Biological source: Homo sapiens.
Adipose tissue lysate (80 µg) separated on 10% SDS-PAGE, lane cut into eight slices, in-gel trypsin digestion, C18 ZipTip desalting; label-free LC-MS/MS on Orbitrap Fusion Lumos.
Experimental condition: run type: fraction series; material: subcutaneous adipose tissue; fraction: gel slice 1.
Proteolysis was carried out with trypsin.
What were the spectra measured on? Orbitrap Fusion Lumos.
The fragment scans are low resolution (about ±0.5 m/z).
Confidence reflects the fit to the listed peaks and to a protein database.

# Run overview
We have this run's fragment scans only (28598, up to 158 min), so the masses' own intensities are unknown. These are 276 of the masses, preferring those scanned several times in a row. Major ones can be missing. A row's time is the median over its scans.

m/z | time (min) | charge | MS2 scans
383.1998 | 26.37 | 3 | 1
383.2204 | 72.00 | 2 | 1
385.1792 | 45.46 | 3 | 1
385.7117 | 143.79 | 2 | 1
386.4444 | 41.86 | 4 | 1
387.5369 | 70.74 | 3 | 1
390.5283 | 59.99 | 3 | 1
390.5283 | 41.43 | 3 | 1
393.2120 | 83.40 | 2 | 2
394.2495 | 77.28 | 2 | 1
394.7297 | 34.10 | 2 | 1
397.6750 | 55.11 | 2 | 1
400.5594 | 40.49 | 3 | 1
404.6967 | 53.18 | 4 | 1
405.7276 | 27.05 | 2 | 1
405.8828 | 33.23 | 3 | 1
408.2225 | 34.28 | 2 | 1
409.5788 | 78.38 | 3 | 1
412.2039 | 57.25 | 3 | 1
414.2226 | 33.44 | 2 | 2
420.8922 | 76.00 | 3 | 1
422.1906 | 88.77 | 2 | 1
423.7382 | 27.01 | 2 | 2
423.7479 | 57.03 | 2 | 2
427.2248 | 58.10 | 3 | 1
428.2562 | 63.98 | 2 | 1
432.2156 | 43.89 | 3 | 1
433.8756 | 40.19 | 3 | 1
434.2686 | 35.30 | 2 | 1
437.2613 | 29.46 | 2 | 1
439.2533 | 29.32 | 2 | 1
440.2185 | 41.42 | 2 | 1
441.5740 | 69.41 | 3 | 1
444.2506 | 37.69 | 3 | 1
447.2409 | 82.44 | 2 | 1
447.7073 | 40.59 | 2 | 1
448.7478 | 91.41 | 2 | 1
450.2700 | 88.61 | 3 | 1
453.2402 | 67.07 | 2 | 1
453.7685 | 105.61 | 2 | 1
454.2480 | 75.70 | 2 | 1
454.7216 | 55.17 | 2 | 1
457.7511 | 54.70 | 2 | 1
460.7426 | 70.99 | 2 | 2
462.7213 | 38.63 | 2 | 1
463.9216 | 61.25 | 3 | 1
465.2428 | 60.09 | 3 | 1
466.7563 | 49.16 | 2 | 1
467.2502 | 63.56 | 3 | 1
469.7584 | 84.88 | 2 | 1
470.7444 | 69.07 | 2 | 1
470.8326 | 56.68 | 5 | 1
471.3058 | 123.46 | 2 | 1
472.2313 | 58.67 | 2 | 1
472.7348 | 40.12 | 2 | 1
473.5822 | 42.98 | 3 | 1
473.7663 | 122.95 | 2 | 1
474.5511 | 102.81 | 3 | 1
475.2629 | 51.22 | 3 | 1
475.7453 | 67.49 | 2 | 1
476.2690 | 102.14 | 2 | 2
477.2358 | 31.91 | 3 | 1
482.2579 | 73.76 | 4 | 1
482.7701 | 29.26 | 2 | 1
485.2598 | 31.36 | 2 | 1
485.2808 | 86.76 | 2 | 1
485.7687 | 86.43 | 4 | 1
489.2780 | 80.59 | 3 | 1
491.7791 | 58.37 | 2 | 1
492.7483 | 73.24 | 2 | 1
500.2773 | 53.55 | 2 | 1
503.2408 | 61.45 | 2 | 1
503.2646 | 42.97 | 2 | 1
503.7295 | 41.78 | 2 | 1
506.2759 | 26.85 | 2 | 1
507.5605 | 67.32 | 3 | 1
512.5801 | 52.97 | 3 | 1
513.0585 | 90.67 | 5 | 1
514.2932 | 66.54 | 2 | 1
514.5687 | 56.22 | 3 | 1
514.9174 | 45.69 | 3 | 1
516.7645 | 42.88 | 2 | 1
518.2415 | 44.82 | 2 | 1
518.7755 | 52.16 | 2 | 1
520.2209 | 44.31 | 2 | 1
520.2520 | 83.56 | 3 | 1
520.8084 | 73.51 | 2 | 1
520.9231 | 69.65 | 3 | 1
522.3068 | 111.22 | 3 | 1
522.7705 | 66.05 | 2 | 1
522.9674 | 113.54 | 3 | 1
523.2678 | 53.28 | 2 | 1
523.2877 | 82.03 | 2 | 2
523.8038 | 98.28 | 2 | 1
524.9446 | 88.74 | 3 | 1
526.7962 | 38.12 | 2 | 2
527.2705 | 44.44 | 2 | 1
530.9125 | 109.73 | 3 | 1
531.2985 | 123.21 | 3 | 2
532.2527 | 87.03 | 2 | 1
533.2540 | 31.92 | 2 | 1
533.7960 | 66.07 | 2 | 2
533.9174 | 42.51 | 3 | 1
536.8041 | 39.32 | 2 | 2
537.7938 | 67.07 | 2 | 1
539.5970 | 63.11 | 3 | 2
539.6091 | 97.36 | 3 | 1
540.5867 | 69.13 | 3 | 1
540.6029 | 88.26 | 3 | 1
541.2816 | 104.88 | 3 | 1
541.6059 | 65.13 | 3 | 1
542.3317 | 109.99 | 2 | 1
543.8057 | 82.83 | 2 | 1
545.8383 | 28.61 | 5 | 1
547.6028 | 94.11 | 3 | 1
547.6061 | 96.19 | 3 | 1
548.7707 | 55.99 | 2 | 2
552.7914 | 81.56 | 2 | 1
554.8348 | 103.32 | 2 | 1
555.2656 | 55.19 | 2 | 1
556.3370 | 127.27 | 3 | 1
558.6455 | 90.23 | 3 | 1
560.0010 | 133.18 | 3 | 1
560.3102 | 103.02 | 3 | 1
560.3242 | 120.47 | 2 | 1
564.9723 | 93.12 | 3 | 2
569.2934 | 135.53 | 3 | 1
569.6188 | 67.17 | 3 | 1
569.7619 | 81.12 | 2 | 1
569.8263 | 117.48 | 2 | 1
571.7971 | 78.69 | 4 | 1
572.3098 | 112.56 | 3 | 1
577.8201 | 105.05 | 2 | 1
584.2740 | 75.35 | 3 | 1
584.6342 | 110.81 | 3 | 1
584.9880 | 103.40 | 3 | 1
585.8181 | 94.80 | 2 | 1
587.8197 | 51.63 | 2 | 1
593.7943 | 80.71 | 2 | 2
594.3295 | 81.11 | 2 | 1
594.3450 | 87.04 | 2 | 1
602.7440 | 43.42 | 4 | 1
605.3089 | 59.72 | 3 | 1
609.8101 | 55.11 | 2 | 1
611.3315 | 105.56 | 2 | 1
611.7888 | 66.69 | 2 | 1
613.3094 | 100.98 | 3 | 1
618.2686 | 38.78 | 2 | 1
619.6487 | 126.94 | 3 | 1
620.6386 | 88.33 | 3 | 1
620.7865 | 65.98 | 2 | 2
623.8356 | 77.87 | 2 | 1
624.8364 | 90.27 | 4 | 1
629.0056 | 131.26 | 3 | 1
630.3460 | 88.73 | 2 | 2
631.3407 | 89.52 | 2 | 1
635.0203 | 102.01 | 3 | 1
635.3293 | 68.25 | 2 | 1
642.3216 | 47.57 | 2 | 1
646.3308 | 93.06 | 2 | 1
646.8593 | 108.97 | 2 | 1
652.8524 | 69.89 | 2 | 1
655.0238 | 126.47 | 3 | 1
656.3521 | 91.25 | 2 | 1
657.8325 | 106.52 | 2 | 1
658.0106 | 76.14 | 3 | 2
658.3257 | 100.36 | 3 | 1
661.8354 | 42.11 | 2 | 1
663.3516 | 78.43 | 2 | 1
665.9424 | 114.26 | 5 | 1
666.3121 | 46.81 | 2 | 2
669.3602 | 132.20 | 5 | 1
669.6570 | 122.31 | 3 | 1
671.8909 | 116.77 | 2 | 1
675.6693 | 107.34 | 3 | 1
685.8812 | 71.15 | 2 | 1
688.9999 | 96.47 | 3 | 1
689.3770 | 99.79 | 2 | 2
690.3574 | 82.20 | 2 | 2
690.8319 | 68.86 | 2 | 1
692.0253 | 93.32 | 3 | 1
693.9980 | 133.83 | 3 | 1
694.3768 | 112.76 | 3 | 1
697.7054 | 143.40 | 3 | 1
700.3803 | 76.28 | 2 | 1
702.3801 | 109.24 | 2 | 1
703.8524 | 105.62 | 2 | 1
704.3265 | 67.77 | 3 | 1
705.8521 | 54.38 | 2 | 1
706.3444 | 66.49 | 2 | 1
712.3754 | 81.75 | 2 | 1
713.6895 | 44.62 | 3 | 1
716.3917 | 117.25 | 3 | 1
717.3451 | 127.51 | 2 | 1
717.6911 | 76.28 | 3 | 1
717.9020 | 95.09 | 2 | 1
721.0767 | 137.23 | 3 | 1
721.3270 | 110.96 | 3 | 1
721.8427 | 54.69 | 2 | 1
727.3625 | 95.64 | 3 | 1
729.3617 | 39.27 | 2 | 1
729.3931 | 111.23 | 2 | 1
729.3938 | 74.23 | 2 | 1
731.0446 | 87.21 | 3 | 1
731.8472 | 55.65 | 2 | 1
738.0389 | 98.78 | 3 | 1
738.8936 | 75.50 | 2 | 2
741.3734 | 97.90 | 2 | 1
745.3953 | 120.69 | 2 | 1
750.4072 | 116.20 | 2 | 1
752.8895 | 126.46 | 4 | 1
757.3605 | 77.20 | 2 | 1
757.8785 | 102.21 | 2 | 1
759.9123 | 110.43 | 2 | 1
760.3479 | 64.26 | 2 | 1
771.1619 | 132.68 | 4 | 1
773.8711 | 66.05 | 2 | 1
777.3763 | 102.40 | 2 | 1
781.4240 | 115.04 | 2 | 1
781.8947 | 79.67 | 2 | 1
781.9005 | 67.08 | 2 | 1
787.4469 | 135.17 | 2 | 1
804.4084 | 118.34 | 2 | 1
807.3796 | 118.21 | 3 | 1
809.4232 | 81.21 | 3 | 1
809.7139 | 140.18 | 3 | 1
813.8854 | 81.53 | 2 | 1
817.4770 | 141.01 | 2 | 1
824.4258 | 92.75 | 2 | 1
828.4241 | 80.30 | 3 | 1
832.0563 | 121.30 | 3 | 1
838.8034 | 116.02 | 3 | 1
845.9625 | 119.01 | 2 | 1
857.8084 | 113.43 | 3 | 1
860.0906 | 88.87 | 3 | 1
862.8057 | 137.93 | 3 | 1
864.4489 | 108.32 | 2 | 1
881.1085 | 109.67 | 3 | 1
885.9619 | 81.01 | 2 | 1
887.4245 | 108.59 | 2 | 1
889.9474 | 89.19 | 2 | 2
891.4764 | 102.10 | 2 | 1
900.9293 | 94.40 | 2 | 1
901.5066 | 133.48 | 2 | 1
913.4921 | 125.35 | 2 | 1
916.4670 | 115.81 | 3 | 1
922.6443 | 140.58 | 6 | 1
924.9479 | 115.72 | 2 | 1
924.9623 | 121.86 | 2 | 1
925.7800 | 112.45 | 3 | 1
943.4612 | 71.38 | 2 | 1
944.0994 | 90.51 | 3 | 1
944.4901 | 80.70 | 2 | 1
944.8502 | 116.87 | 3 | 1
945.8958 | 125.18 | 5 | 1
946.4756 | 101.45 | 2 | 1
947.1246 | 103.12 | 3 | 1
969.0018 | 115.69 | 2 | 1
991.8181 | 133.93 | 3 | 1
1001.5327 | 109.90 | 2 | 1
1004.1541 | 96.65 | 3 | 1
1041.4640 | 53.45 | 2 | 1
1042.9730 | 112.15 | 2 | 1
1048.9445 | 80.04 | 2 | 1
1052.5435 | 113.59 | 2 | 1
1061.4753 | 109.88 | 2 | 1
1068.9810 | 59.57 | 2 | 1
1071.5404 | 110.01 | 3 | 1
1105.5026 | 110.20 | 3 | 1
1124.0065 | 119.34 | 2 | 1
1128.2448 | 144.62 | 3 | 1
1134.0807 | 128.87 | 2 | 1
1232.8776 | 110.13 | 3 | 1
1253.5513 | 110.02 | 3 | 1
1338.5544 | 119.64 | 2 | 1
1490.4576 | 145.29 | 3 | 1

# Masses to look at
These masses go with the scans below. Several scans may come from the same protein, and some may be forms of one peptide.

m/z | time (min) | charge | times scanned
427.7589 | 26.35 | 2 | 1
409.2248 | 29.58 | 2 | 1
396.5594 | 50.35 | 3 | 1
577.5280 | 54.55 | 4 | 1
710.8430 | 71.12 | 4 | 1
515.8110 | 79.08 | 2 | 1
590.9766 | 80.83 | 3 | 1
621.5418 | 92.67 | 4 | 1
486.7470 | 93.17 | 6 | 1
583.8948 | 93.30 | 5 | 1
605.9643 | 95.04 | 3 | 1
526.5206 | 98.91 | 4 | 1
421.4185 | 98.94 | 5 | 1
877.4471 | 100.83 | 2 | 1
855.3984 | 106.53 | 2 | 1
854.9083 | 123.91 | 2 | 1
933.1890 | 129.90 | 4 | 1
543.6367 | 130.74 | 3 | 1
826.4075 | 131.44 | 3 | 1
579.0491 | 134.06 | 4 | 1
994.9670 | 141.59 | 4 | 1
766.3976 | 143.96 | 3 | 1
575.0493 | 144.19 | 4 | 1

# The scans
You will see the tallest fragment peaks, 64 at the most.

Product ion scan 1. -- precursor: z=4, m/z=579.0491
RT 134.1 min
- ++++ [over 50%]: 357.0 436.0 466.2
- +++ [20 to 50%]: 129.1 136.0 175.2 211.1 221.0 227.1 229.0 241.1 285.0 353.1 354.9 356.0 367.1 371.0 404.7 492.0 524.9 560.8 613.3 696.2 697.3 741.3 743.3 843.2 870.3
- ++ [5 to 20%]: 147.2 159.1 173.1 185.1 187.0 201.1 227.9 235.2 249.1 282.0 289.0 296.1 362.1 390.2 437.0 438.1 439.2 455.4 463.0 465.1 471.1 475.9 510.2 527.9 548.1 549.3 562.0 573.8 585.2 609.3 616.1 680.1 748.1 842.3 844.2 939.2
Peptide: RPVLFQEYLDIDQM[Oxidation]IFNR
Assignment confidence: 0.99
Competing matches: nothing close
From: Amine oxidase [copper-containing] 3 (AOC3, Q16853)
Matched peaks: 136.0: Y immonium, 175.2: y1, 289.0: y2, 353.1: b3, 436.0: y3, 437.0: y3 isotope, 466.2: b4, 549.3: y4, 573.8: b9++, 613.3: b5, 696.2: y5, 741.3: b6, 939.2: y7 or b15++

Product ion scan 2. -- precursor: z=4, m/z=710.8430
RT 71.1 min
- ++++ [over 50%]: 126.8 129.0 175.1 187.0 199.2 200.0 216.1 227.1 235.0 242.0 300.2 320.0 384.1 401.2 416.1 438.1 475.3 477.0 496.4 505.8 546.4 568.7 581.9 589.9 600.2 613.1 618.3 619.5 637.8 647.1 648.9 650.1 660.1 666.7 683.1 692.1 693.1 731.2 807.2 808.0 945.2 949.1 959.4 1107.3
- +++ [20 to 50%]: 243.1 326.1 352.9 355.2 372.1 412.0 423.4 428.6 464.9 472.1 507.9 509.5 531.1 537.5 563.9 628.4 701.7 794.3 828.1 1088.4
Peptide: QKGTQLHEAN[Deamidated]QQLQFENNAEDLQR
Assignment confidence: 0.35
Competing matches: QKGTQ[Deamidated]LHEANQQLQFENNAEDLQR (confidence 0.10); QKGTQLHEANQQ[Deamidated]LQFENNAEDLQR (confidence 0.10); QKGTQLHEANQ[Deamidated]QLQFENNAEDLQR (confidence 0.10); none of these (confidence 0.35)
From: Spectrin alpha chain, erythrocytic 1 (SPTA1, P02549), if the peptide is right
Matched peaks for the first candidate: 175.1: y1, 416.1: y3, 531.1: y4, 660.1: y5, 683.1: b12++, 731.2: y6, 959.4: y8, 1088.4: y9

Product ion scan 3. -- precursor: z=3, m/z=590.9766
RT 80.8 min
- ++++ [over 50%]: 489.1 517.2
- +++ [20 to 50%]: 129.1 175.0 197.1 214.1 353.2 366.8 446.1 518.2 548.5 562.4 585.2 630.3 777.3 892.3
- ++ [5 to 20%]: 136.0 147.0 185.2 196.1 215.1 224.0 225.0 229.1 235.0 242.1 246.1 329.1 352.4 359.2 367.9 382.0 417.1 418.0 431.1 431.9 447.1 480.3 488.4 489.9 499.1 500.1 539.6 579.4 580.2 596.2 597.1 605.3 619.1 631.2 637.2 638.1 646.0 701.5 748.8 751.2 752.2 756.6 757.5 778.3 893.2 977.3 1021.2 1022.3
Peptide: QLQKDHEDFLASLAR
Assignment confidence: 0.99
Competing matches: nothing close
From: Spectrin alpha chain, erythrocytic 1 (SPTA1, P02549)
Matched peaks: 175.0: y1, 214.1: a2, 242.1: b2, 246.1: y2, 359.2: y3, 431.1: b7-H2O++, 446.1: y4, 447.1: y4 isotope, 489.1: b8-H2O++ or b8-NH3++, 517.2: y5, 518.2: y5 isotope, 548.5: y14+++, 596.2: b5-NH3, 597.1: b5-NH3 isotope, 630.3: y6, 631.2: y6 isotope, 637.2: y11++, 701.5: y12++, 777.3: y7, 778.3: y7 isotope, 892.3: y8, 893.2: y8 isotope, 977.3: b8-NH3

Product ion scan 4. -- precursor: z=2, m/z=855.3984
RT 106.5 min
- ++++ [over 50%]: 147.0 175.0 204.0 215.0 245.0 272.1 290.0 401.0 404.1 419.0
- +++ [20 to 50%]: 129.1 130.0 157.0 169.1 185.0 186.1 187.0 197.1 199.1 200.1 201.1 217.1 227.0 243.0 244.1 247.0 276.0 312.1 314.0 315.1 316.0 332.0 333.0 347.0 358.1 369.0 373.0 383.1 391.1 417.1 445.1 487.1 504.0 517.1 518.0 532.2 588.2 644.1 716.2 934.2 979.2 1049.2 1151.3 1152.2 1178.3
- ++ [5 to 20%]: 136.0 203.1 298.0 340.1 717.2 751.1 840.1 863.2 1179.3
Peptide: SSDEIEN[Deamidated]AFQALAEGK
Assignment confidence: 0.95
Competing matches: nothing close
From: Spectrin alpha chain, erythrocytic 1 (SPTA1, P02549)
Matched peaks: 129.1: y1-H2O, 147.0: y1 or a2, 157.0: b2-H2O, 175.0: b2, 186.1: y2-H2O, 204.0: y2, 272.1: b3-H2O, 290.0: b3, 333.0: y3, 391.1: a4, 401.0: b4-H2O, 404.1: y4, 419.0: b4, 504.0: a5, 517.1: y5, 518.0: y5 isotope, 532.2: b5, 588.2: y6, 716.2: y7, 1049.2: y10, 1178.3: y11, 1179.3: y11 isotope

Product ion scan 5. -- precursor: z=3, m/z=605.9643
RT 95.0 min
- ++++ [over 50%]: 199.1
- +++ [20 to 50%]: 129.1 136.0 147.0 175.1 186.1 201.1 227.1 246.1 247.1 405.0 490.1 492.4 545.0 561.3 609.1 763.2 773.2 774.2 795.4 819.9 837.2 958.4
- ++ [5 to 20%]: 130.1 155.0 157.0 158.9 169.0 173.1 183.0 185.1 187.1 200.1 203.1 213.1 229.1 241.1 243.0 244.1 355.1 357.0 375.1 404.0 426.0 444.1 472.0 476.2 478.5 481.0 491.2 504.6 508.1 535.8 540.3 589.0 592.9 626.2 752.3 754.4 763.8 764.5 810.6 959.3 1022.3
Peptide: none found

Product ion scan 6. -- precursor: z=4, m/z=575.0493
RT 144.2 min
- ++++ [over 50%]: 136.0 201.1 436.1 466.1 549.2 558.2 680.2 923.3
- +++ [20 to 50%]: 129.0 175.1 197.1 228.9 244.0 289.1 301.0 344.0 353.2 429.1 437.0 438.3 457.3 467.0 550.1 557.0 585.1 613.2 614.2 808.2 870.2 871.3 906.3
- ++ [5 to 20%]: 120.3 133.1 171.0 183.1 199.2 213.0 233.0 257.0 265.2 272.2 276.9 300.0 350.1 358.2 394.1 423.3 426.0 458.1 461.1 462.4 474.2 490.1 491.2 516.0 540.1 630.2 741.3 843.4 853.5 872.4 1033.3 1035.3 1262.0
Against scan 1, the neutral mass is about 16.00 Da lighter. Recurring here: scan 1's b3, b4, b5, b6, y1, y2, y3 and y4. Shifted by that mass: that scan's y5 to 680.2.
Peptide: RPVLFQEYLDIDQMIFNR
Assignment confidence: 0.99
Competing matches: nothing close
From: Amine oxidase [copper-containing] 3 (AOC3, Q16853)
Matched peaks: 129.0: a1, 136.0: Y immonium, 175.1: y1, 289.1: y2, 353.2: b3, 436.1: y3, 437.0: y3 isotope, 462.4: y7++, 466.1: b4, 467.0: b4 isotope, 549.2: y4, 550.1: y4 isotope, 613.2: b5, 680.2: y5, 741.3: b6, 808.2: y6, 870.2: b7, 906.3: y7-NH3, 923.3: y7, 1033.3: b8

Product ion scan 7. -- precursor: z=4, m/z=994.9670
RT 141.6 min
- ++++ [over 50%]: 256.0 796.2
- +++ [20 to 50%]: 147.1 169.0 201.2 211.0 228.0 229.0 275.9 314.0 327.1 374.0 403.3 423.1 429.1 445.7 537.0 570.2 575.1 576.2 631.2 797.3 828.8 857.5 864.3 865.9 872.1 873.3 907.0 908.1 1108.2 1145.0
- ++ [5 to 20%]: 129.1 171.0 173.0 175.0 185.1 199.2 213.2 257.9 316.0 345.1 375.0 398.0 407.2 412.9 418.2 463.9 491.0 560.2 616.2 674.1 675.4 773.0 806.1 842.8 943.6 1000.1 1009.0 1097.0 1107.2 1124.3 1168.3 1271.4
Peptide: YRGDQDATM[Oxidation]SILDISMMTGFAPDTDDLKQLANGVDR
Assignment confidence: 0.35
Competing matches: YRGDQDATMSILDISM[Oxidation]MTGFAPDTDDLKQLANGVDR (confidence 0.30); YRGDQDATMSILDISMM[Oxidation]TGFAPDTDDLKQLANGVDR (confidence 0.25)
From: Complement C3 (C3, P01024)
Matched peaks for the first candidate: 175.0: y1, 316.0: y6++, 560.2: y5, 631.2: y6, 806.1: b7, 828.8: y15++, 864.3: y16++, 872.1: y8, 907.0: b8, 908.1: b8 isotope, 1000.1: y9

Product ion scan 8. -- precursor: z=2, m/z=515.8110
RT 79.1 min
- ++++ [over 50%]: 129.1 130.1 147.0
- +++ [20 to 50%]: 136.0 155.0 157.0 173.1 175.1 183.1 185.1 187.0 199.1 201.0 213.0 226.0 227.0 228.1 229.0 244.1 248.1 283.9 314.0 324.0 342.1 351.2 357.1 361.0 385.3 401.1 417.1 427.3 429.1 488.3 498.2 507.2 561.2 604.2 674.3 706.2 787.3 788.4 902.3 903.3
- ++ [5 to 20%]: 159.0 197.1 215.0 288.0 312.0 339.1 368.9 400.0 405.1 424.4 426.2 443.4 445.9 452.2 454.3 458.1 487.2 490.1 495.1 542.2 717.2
Peptide: KDILAELTK
Assignment confidence: 0.99
Competing matches: nothing close
From: E3 ubiquitin-protein ligase RNF123 (RNF123, Q5XPI4)
Matched peaks: 129.1: y1-H2O, 147.0: y1, 226.0: b2-H2O, 227.0: b2-NH3, 244.1: b2, 248.1: y2, 339.1: b3-H2O, 357.1: b3, 361.0: y3, 452.2: b4-H2O, 490.1: y4, 561.2: y5, 674.3: y6, 787.3: y7, 902.3: y8

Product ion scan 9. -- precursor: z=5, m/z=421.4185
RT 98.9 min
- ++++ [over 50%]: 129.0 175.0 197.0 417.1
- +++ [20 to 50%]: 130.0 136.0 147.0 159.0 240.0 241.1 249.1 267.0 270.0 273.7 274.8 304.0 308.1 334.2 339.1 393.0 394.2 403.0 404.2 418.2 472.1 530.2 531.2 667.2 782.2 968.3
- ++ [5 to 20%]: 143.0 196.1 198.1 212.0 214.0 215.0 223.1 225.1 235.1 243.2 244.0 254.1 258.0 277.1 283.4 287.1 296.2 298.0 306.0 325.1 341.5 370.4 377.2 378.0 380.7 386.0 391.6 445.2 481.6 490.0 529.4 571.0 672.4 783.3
Peptide: EQLEQLKEHWDHLLER
Assignment confidence: 0.99
Competing matches: nothing close
From: Spectrin alpha chain, erythrocytic 1 (SPTA1, P02549)
Matched peaks: 159.0: W immonium, 175.0: y1, 240.0: b2-H2O, 258.0: b2, 304.0: y2, 334.2: y5++, 391.6: y6++, 417.1: y3, 418.2: y3 isotope, 530.2: y4, 531.2: y4 isotope, 667.2: y5, 782.2: y6, 783.3: y6 isotope, 968.3: y7

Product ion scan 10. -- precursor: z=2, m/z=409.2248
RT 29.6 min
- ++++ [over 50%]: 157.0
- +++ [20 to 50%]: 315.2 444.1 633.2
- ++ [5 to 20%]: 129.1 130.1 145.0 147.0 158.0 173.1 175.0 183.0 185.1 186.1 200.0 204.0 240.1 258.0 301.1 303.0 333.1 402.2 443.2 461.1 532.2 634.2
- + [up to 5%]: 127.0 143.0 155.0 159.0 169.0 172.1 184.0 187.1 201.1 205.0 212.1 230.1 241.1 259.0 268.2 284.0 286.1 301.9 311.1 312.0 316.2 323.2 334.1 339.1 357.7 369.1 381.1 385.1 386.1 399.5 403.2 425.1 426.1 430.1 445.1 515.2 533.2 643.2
Peptide: AITAQEGK
Assignment confidence: 0.99
Competing matches: nothing close
From: Spectrin alpha chain, erythrocytic 1 (SPTA1, P02549)
Matched peaks: 129.1: y1-H2O, 147.0: y1, 157.0: a2, 185.1: b2, 204.0: y2, 258.0: a3, 268.2: b3-H2O, 286.1: b3, 315.2: y3-H2O, 333.1: y3, 339.1: b4-H2O, 443.2: y4-H2O, 444.1: y4-NH3, 445.1: y4-NH3 isotope, 461.1: y4, 532.2: y5, 533.2: y5 isotope, 633.2: y6, 634.2: y6 isotope

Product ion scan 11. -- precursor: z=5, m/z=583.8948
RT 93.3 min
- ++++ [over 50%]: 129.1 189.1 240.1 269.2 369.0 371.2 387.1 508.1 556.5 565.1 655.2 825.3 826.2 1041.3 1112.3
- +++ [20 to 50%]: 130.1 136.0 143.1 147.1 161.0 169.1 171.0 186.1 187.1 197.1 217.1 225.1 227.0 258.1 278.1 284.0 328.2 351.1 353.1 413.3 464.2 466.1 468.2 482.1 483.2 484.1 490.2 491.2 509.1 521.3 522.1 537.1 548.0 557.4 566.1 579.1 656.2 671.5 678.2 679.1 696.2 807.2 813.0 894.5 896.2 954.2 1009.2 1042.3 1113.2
Peptide: EKEPVLTSEDYGKDLVASEGLFHSHK
Assignment confidence: 0.99
Competing matches: nothing close
From: Spectrin alpha chain, erythrocytic 1 (SPTA1, P02549)
Matched peaks: 136.0: Y immonium, 147.1: y1, 186.1: y3++, 258.1: b2, 284.0: y2, 369.0: b3-H2O, 371.2: y3, 387.1: b3, 484.1: b4, 490.2: y4-H2O, 508.1: y4, 655.2: y5, 656.2: y5 isotope, 678.2: y18+++ or b6-H2O, 696.2: b6, 807.2: y7-H2O, 813.0: y15++, 825.3: y7, 826.2: y7 isotope, 894.5: y16++, 954.2: y8, 1041.3: y9, 1042.3: y9 isotope, 1112.3: y10, 1113.2: y10 isotope

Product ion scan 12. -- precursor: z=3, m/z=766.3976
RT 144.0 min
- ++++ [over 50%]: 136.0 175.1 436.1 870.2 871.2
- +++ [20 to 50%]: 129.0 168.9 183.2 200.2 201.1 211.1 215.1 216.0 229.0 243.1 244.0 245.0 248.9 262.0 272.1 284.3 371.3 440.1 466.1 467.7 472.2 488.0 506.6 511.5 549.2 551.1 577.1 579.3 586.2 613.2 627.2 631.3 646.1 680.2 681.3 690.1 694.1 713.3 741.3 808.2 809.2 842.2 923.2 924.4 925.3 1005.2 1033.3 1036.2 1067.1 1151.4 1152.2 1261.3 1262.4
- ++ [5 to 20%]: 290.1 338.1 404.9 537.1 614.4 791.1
Same neutral mass as scan 6, in a different charge state and at about the same time. The peaks in common include that scan's b7, b8, y1, y3, y4, y5, y6 and y7.
Peptide: RPVLFQEYLDIDQMIFNR
Assignment confidence: 0.99
Competing matches: nothing close
From: Amine oxidase [copper-containing] 3 (AOC3, Q16853)
Matched peaks: 129.0: a1, 136.0: Y immonium, 175.1: y1, 371.3: b6++, 436.1: y3, 466.1: b4, 549.2: y4, 613.2: b5, 614.4: b5 isotope, 631.3: b10++, 680.2: y5, 713.3: a6, 741.3: b6, 808.2: y6, 870.2: b7, 923.2: y7, 1005.2: b16++, 1033.3: b8, 1151.4: y9, 1152.2: y9 isotope

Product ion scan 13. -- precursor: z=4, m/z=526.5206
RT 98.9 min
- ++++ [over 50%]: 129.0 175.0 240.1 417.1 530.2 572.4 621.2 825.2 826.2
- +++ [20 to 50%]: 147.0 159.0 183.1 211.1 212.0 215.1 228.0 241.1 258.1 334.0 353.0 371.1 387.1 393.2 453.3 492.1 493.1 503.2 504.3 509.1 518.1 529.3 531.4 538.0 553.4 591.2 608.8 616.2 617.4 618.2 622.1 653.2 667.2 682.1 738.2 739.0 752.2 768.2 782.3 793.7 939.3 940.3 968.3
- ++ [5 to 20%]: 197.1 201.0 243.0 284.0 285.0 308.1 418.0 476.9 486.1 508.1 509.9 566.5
The same neutral mass as scan 9, in a different charge state and at about the same time. Recurring here: that scan's b2, y1, y3, y4, y5, y6 and y7.
Peptide: EQLEQLKEHWDHLLER
Assignment confidence: 0.99
Competing matches: nothing close
From: Spectrin alpha chain, erythrocytic 1 (SPTA1, P02549)
Matched peaks: 159.0: W immonium, 175.0: y1, 258.1: b2, 371.1: b3, 417.1: y3, 418.0: y3 isotope, 530.2: y4, 531.4: y4 isotope, 553.4: y8++, 616.2: y14+++, 667.2: y5, 682.1: y10++, 738.2: y11++, 782.3: y6, 968.3: y7

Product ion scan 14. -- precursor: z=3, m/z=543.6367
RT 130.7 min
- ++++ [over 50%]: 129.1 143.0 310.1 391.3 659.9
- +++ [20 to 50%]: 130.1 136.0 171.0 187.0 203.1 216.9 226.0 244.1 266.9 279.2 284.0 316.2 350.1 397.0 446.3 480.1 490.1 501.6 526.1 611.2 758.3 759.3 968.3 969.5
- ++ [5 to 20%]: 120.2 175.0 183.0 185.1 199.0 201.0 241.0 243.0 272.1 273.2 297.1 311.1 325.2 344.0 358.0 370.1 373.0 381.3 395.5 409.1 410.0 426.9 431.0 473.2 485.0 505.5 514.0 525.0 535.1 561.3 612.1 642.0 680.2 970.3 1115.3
Peptide: unknown

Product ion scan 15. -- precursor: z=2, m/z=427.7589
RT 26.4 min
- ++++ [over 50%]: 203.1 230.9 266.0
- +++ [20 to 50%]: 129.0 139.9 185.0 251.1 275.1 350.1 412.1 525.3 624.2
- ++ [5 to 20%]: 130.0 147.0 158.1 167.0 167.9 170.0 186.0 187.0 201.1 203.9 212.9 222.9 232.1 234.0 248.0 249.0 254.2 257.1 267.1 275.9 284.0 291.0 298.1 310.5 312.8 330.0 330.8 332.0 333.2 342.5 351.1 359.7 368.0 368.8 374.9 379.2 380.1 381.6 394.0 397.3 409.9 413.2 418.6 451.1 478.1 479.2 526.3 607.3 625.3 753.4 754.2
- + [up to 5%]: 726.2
Peptide: TEVLHKK
Assignment confidence: 0.99
Competing matches: nothing close
From: Spectrin alpha chain, erythrocytic 1 (SPTA1, P02549)
Matched peaks: 129.0: y1-H2O, 147.0: y1, 203.1: a2, 212.9: b2-H2O, 230.9: b2, 257.1: y2-H2O, 275.1: y2, 330.0: b3, 412.1: y3, 413.2: y3 isotope, 418.6: precursor-H2O++, 525.3: y4, 526.3: y4 isotope, 607.3: y5-NH3, 624.2: y5, 625.3: y5 isotope, 753.4: y6

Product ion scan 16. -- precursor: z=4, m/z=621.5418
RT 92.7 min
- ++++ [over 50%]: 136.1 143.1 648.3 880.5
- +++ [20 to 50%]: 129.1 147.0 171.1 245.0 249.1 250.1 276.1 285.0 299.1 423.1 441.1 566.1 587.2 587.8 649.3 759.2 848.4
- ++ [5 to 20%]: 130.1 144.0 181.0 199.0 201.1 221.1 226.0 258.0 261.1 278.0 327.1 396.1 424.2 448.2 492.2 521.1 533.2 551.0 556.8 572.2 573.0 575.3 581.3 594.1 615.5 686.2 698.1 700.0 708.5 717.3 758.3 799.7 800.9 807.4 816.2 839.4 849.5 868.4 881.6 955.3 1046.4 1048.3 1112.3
Peptide: GLNYYLPM[Oxidation]VEEDEHEPKFEK
Assignment confidence: 0.99
Competing matches: nothing close
From: Spectrin alpha chain, erythrocytic 1 (SPTA1, P02549)
Matched peaks: 136.1: Y immonium, 143.1: a2, 147.0: y1, 171.1: b2, 276.1: y2, 285.0: b3, 423.1: y3, 448.2: b4, 533.2: y4-H2O, 594.1: b5-NH3, 648.3: y5, 649.3: y5 isotope, 758.3: y12++, 880.5: y14++

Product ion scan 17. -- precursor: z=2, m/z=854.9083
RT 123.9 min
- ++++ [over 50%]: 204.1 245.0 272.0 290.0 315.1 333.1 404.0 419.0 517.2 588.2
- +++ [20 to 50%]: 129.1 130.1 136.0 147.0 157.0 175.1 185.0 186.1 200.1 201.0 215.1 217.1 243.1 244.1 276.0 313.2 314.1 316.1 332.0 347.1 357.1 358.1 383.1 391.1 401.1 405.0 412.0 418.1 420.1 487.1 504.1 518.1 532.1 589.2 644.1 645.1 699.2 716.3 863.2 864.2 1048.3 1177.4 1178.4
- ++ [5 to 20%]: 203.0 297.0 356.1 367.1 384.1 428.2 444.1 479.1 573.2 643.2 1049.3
Compared with scan 4, the neutral mass is about 0.98 Da lighter. Shared peaks include that scan's b4, b5, y2, y3, y4, y5, y6 and y7.
Peptide: SSDEIENAFQALAEGK
Assignment confidence: 0.99
Competing matches: nothing close
From: Spectrin alpha chain, erythrocytic 1 (SPTA1, P02549)
Matched peaks: 129.1: y1-H2O, 147.0: y1 or a2, 157.0: b2-H2O, 175.1: b2, 204.1: y2, 272.0: b3-H2O, 290.0: b3, 333.1: y3, 401.1: b4-H2O, 404.0: y4, 405.0: y4 isotope, 419.0: b4, 420.1: b4 isotope, 504.1: a5, 517.2: y5, 518.1: y5 isotope, 532.1: b5, 588.2: y6, 589.2: y6 isotope, 643.2: b6-H2O, 716.3: y7, 863.2: y8, 864.2: y8 isotope, 1177.4: y11, 1178.4: y11 isotope

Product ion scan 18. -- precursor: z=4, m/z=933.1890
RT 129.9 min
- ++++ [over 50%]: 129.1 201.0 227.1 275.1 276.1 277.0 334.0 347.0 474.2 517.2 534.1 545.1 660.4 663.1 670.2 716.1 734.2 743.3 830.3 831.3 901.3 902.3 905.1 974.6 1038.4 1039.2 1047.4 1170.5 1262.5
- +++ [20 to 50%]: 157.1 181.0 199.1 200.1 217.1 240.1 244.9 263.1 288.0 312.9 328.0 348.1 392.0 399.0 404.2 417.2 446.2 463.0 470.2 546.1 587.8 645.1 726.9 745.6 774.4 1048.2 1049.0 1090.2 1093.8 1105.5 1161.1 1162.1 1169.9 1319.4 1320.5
Peptide: ADM[Oxidation]EAEAPTFQALEDFSAELIDSGHHASPEIEKK
Assignment confidence: 0.99
Competing matches: nothing close
From: Spectrin alpha chain, erythrocytic 1 (SPTA1, P02549)
Matched peaks: 275.1: y2, 334.0: b3, 404.2: y3, 463.0: b4, 517.2: y4, 534.1: b5, 663.1: b6, 734.2: b7, 743.3: y6, 830.3: y7, 901.3: y8, 974.6: y18++, 1038.4: y9, 1048.2: y19++, 1105.5: y20++, 1170.5: y21++, 1262.5: y23++

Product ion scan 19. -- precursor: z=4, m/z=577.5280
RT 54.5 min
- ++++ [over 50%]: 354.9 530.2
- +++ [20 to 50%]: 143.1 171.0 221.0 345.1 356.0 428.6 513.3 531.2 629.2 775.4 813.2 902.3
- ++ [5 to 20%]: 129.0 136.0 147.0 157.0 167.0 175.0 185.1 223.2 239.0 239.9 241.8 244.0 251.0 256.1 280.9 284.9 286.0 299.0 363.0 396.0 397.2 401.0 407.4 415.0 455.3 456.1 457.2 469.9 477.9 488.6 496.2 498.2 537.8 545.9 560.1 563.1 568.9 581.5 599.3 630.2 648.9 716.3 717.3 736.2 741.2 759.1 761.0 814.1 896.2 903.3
Peptide: IGN[Deamidated]TEDGAPHKEDEPSVGQVAR
Assignment confidence: 0.70
Competing matches: none of these (confidence 0.30)
From: (E3-independent) E2 ubiquitin-conjugating enzyme (UBE2O, Q9C0C9), if the peptide is right
Matched peaks: 157.0: y1-H2O, 171.0: b2, 175.0: y1, 345.1: y3, 428.6: b9++, 530.2: y5, 531.2: y5 isotope, 629.2: y6, 630.2: y6 isotope, 716.3: y7, 741.2: b8-H2O, 759.1: b8, 813.2: y8, 814.1: y8 isotope, 896.2: y17++

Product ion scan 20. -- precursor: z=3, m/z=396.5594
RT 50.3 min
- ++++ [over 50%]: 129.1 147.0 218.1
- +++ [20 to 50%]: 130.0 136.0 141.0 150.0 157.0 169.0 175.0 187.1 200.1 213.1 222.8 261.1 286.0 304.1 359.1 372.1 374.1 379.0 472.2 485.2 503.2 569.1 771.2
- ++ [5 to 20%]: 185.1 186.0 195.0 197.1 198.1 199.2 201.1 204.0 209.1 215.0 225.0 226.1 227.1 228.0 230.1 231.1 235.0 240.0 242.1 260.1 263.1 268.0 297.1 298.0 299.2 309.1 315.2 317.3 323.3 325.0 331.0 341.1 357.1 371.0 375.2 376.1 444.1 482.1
Peptide: KTEINVEGVAK
Assignment confidence: 0.99
Competing matches: nothing close
From: Cordon-bleu protein-like 1 (COBLL1, Q53SF7)
Matched peaks: 129.1: y1-H2O, 147.0: y1, 200.1: y2-H2O, 218.1: y2, 230.1: b2, 317.3: y3, 341.1: b3-H2O, 357.1: y4-NH3, 359.1: b3, 374.1: y4, 375.2: y4 isotope, 472.2: b4, 503.2: y5

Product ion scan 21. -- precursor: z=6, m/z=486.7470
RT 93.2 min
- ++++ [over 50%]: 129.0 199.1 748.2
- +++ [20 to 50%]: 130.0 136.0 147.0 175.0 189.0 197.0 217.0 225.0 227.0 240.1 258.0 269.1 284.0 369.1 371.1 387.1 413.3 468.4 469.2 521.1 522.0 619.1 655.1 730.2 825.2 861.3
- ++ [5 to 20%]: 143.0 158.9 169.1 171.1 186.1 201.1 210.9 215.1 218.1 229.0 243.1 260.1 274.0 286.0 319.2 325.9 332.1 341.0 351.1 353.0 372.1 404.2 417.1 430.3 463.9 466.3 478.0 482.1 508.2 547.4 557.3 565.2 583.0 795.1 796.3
The same neutral mass as scan 11, at another charge and at about the same time. Recurring here: that scan's b2, b3, y1, y2, y3, y4 and y7.
Peptide: EKEPVLTSEDYGKDLVASEGLFHSHK
Assignment confidence: 0.99
Competing matches: nothing close
From: Spectrin alpha chain, erythrocytic 1 (SPTA1, P02549)
Matched peaks: 129.0: y1-H2O, 136.0: Y immonium, 147.0: y1, 258.0: b2, 284.0: y2, 369.1: b3-H2O, 371.1: y3, 387.1: b3, 413.3: y7++, 508.2: y4, 565.2: b5-H2O or b10++, 796.3: b14++, 825.2: y7

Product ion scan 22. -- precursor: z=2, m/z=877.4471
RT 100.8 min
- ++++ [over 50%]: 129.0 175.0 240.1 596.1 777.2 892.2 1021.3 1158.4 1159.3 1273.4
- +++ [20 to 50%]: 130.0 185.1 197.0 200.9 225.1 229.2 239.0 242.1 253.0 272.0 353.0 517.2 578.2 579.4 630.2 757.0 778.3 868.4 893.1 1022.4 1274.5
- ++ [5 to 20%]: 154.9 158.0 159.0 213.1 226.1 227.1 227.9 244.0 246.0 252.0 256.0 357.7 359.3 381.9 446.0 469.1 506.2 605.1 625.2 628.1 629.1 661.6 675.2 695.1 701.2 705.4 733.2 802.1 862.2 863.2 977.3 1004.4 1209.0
Relative to scan 3, this peptide measures about 17.03 Da lighter. The peaks in common include scan 3's y1, y2, y4, y5, y6, y7, y8 and y12++. Shifted by that mass: that scan's b2 to 225.1.
Peptide: [Gln->pyro-Glu]-QLQKDHEDFLASLAR
Assignment confidence: 0.99
Competing matches: nothing close
From: Spectrin alpha chain, erythrocytic 1 (SPTA1, P02549)
Matched peaks: 158.0: y1-NH3, 175.0: y1, 197.0: a2, 225.1: b2, 246.0: y2, 353.0: b3, 446.0: y4, 517.2: y5, 596.1: b5, 630.2: y6, 701.2: y12++, 733.2: b6, 777.2: y7, 778.3: y7 isotope, 862.2: b7, 868.4: precursor-H2O++, 892.2: y8, 893.1: y8 isotope, 977.3: b8, 1021.3: y9, 1022.4: y9 isotope, 1158.4: y10, 1159.3: y10 isotope, 1273.4: y11, 1274.5: y11 isotope

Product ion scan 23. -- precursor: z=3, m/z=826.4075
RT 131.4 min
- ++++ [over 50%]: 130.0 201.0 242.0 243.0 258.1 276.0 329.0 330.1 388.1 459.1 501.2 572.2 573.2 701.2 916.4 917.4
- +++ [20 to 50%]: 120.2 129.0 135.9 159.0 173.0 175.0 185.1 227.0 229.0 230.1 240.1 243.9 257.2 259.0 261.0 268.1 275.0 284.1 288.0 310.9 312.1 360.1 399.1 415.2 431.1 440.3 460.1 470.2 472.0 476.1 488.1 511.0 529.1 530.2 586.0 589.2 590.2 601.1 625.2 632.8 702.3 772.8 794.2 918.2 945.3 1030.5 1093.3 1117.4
Peptide: Q[Deamidated]EAFLENEDLGNSLGSAEALLQK
Assignment confidence: 0.40
Competing matches: none of these (confidence 0.60)
From: Spectrin alpha chain, erythrocytic 1 (SPTA1, P02549), if the peptide is right
Matched peaks: 275.0: y2, 388.1: y3, 501.2: y4, 572.2: y5, 590.2: b5, 701.2: y6 or y14++, 916.4: y9, 945.3: b8-NH3

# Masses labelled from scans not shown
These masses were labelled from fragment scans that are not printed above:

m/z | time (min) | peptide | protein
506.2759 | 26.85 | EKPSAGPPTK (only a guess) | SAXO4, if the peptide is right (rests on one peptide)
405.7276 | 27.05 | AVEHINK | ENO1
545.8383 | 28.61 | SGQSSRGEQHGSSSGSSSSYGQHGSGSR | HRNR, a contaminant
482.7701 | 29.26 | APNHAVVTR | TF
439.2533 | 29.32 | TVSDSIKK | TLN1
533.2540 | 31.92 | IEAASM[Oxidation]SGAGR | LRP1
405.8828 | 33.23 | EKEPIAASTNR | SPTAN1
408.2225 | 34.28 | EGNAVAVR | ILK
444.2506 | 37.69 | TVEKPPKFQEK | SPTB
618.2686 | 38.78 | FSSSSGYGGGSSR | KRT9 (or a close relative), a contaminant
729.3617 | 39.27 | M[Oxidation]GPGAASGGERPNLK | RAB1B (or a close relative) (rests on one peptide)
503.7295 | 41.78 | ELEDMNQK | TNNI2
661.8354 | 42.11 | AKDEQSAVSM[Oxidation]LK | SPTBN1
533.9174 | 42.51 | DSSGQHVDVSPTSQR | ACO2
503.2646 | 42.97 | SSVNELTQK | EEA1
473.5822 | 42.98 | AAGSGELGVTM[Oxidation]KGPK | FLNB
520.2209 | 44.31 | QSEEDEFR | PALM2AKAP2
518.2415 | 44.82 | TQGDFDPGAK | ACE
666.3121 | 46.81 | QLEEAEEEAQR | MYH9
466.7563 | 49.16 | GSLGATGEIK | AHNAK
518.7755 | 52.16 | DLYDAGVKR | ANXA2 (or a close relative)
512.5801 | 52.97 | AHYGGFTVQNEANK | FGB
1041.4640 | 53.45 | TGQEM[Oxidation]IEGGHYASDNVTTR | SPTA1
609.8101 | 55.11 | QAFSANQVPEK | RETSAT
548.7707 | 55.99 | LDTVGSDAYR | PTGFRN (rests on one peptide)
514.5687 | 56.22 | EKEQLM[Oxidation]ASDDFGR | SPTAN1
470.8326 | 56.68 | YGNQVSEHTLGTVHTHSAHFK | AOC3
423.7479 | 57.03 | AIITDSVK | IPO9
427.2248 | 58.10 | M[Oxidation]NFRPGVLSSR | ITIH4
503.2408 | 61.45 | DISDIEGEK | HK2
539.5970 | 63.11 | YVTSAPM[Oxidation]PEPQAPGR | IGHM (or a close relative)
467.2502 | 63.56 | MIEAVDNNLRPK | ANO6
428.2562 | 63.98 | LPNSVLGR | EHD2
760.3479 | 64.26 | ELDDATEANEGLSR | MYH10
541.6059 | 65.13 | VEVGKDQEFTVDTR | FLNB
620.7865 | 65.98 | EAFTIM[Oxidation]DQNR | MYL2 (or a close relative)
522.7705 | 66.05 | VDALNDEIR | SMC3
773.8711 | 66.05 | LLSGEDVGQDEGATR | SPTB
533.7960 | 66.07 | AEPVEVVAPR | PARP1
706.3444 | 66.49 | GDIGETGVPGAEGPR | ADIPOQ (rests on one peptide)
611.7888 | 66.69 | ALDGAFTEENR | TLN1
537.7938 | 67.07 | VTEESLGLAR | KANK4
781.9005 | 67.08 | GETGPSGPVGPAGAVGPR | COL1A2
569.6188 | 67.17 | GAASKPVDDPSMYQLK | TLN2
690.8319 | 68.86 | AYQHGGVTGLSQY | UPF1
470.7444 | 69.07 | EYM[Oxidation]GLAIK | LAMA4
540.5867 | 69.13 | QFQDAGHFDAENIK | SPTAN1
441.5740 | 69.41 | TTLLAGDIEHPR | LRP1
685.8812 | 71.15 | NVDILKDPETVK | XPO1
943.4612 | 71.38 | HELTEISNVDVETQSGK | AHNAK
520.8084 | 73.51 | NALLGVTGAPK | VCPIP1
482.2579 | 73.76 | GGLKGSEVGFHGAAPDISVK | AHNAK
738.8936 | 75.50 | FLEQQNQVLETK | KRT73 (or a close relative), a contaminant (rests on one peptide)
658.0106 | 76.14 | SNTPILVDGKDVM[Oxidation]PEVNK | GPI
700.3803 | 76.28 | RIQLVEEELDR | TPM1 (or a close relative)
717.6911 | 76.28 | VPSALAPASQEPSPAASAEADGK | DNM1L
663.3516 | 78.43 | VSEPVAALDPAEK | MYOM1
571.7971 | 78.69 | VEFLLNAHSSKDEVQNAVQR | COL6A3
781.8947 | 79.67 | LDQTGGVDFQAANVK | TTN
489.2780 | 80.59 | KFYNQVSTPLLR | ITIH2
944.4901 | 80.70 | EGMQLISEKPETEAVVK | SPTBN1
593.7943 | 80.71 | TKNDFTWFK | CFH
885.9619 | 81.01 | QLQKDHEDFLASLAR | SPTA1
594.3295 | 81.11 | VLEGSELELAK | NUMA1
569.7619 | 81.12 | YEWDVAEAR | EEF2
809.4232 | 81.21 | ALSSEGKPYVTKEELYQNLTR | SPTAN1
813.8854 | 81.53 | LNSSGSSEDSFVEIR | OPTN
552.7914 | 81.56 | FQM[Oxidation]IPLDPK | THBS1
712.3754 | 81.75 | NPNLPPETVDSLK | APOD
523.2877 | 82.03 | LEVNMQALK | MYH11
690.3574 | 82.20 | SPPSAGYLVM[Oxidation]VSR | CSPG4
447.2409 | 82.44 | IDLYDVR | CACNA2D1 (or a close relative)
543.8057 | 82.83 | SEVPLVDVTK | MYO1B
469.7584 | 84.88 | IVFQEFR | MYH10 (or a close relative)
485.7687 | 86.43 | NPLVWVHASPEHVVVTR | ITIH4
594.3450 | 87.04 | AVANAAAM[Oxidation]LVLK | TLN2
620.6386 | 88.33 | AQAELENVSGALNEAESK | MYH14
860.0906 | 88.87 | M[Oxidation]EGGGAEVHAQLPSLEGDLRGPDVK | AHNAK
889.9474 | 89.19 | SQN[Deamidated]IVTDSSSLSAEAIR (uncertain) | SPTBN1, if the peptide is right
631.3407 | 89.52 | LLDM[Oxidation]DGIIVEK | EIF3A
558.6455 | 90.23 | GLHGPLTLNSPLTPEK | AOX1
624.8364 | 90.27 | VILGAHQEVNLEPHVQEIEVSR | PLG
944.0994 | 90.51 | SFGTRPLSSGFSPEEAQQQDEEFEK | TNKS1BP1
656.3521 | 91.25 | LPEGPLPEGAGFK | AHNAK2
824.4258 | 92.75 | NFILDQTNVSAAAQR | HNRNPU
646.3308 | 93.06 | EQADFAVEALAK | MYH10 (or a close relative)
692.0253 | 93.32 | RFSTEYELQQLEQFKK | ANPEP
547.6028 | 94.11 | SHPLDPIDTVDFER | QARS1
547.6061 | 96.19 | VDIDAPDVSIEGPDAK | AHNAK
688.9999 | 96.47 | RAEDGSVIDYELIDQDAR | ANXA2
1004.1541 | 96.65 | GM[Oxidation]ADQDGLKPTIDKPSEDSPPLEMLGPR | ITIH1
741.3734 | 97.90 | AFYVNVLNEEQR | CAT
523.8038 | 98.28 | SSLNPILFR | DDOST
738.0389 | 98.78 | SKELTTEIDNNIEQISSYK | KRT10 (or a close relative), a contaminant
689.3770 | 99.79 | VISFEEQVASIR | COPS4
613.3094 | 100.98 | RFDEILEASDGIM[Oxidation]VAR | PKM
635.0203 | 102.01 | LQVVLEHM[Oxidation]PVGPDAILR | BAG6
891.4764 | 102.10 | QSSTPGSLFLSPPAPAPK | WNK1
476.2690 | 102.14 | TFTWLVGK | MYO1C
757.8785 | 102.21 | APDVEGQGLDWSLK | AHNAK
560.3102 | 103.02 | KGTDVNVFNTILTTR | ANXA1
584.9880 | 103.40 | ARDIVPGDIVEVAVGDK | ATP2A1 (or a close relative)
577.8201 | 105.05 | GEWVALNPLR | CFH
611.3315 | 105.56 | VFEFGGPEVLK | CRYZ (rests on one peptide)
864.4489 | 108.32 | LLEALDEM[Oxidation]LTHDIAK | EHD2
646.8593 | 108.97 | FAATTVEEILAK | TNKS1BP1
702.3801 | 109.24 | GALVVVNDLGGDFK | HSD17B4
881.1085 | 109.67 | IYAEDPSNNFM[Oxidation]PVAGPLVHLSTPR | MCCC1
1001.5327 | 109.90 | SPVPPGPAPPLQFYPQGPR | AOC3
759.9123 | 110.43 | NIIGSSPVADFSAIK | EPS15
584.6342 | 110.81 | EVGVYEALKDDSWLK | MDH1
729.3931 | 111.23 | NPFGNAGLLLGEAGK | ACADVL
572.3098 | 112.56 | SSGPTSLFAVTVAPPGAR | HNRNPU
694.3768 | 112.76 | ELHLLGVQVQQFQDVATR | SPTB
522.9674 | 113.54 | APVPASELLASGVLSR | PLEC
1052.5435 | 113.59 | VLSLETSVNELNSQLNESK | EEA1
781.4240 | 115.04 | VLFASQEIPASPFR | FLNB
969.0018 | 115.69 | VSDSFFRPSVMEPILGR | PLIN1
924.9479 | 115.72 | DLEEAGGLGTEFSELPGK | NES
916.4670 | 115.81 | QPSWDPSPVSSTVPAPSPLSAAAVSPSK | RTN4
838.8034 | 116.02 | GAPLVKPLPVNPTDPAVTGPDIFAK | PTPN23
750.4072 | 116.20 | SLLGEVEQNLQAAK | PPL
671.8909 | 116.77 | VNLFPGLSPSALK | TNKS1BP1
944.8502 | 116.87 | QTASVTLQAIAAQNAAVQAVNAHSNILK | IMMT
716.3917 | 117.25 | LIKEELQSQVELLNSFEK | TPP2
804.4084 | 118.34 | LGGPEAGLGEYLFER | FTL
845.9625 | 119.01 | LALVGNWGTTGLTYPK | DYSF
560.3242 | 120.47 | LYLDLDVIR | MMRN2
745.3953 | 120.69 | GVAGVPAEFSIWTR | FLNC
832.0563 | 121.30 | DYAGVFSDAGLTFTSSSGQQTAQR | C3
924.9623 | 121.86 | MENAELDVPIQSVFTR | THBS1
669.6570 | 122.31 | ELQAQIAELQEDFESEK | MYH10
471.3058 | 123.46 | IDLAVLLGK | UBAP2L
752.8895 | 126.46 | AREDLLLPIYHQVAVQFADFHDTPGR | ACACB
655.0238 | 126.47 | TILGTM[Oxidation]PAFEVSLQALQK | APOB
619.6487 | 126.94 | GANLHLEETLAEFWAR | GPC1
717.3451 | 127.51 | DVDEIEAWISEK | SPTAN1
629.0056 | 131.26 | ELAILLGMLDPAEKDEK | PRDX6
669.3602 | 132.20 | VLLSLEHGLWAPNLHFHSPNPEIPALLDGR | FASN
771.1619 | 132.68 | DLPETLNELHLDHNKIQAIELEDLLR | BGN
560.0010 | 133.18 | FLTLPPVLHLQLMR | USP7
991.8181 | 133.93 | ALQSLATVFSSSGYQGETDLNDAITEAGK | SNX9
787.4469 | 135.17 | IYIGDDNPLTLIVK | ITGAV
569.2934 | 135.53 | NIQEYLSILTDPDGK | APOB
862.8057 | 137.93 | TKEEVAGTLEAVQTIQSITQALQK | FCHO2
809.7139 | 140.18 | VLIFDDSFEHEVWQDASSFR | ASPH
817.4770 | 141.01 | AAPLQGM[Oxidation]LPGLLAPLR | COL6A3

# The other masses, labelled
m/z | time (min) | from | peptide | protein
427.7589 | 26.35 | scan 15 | TEVLHKK | SPTA1
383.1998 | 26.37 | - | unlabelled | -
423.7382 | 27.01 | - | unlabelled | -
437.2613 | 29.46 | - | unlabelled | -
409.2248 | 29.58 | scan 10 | AITAQEGK | SPTA1
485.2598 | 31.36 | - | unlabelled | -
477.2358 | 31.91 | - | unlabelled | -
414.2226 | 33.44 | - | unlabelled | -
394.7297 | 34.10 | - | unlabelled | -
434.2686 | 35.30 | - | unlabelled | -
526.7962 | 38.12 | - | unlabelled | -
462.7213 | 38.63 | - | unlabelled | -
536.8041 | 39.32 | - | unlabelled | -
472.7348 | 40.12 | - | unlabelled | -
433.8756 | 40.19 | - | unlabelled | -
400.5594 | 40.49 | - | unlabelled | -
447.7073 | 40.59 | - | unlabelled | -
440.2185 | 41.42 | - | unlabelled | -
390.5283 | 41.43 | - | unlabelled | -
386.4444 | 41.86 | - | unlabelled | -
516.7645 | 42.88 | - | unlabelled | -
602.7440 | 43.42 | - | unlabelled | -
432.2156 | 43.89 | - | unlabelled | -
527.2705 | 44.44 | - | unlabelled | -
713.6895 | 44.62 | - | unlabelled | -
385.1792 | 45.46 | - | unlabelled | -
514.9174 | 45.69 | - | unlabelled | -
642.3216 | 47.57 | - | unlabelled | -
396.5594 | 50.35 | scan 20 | KTEINVEGVAK | COBLL1
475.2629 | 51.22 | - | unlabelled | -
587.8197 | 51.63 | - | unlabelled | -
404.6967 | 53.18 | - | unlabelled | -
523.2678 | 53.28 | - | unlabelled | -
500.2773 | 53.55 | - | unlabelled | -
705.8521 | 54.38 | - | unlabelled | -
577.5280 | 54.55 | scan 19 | IGN[Deamidated]TEDGAPHKEDEPSVGQVAR (uncertain) | UBE2O, if the peptide is right
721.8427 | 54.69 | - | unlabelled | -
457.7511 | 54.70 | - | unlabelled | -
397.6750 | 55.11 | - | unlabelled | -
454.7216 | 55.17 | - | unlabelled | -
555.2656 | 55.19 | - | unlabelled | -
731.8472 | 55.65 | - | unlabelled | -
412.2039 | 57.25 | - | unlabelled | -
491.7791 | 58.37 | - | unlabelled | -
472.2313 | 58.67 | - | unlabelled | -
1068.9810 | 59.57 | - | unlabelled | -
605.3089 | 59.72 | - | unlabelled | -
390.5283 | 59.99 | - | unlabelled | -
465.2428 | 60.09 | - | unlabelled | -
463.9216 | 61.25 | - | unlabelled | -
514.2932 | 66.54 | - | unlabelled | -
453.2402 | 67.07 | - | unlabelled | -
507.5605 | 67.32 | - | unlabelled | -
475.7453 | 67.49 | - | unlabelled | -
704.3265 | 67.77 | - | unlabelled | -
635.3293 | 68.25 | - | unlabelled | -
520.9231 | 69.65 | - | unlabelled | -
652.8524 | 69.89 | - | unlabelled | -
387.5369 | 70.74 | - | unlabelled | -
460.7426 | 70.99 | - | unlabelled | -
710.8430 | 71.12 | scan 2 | QKGTQLHEAN[Deamidated]QQLQFENNAEDLQR (only a guess) | SPTA1, if the peptide is right
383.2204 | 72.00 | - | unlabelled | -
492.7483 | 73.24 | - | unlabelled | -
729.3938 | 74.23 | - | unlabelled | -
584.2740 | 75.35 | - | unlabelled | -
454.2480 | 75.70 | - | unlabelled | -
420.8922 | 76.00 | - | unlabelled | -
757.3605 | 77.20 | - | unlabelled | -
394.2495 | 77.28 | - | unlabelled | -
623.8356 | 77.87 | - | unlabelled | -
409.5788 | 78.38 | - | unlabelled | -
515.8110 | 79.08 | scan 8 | KDILAELTK | RNF123
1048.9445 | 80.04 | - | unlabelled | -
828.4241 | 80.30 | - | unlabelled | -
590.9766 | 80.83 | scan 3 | QLQKDHEDFLASLAR | SPTA1
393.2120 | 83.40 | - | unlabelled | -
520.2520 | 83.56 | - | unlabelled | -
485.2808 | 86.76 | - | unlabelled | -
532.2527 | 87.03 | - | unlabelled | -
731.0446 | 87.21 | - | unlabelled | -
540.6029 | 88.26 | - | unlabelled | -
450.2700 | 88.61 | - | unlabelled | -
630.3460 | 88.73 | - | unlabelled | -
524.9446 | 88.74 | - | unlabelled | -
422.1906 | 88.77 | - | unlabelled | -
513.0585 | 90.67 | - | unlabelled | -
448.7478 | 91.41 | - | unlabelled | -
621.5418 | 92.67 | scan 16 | GLNYYLPM[Oxidation]VEEDEHEPKFEK | SPTA1
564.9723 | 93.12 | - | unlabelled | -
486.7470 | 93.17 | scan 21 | EKEPVLTSEDYGKDLVASEGLFHSHK | SPTA1
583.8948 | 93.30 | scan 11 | EKEPVLTSEDYGKDLVASEGLFHSHK | SPTA1
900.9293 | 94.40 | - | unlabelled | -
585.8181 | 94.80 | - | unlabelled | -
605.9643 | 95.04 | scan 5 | unlabelled | -
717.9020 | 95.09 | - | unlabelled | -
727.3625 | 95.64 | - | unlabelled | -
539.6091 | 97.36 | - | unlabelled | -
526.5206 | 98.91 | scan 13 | EQLEQLKEHWDHLLER | SPTA1
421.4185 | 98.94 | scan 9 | EQLEQLKEHWDHLLER | SPTA1
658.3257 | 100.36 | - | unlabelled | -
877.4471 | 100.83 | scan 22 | [Gln->pyro-Glu]-QLQKDHEDFLASLAR | SPTA1
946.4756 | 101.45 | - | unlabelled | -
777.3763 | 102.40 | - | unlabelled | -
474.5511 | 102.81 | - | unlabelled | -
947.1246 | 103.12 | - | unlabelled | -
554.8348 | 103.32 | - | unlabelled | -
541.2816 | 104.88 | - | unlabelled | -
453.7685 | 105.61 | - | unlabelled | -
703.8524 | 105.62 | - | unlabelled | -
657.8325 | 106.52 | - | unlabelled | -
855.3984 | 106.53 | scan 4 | SSDEIEN[Deamidated]AFQALAEGK | SPTA1
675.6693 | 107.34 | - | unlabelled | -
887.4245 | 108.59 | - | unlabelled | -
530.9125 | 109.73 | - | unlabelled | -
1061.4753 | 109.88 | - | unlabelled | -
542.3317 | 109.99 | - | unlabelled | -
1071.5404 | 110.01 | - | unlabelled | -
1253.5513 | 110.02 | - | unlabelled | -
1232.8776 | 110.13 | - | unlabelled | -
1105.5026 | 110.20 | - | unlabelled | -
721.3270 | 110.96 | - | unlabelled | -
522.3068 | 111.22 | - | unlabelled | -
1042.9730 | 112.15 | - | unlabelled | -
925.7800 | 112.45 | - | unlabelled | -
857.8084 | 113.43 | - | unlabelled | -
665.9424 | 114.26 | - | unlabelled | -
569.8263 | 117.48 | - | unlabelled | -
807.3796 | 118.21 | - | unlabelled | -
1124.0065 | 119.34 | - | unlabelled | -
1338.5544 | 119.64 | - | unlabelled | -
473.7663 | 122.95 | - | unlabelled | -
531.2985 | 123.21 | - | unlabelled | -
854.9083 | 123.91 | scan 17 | SSDEIENAFQALAEGK | SPTA1
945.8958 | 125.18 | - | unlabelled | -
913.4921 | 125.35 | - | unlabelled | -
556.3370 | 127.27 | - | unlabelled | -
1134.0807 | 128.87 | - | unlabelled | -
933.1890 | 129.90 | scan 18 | ADM[Oxidation]EAEAPTFQALEDFSAELIDSGHHASPEIEKK | SPTA1
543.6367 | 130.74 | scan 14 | unlabelled | -
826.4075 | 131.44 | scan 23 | Q[Deamidated]EAFLENEDLGNSLGSAEALLQK (only a guess) | SPTA1, if the peptide is right
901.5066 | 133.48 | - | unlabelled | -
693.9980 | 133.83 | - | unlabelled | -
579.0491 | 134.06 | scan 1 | RPVLFQEYLDIDQM[Oxidation]IFNR | AOC3
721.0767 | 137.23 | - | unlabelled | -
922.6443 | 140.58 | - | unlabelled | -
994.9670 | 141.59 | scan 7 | YRGDQDATM[Oxidation]SILDISMMTGFAPDTDDLKQLANGVDR (site uncertain) | C3
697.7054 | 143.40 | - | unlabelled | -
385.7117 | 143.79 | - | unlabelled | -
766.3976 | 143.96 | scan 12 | RPVLFQEYLDIDQMIFNR | AOC3
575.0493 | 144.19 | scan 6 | RPVLFQEYLDIDQMIFNR | AOC3
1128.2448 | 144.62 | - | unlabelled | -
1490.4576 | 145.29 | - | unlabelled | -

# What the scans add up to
- Scans 3, 4, 9, 10, 11, 13, 15, 16, 17, 18, 21 and 22: 8 peptides of Spectrin alpha chain, erythrocytic 1 (SPTA1, P02549). These scans cover residues 193-199, 282-307, 1336-1369, 1442-1449, 1580-1595, 2080-2094, 2302-2321 and 2353-2368 of its 2419 residues. Scans 2 and 23 may belong here too.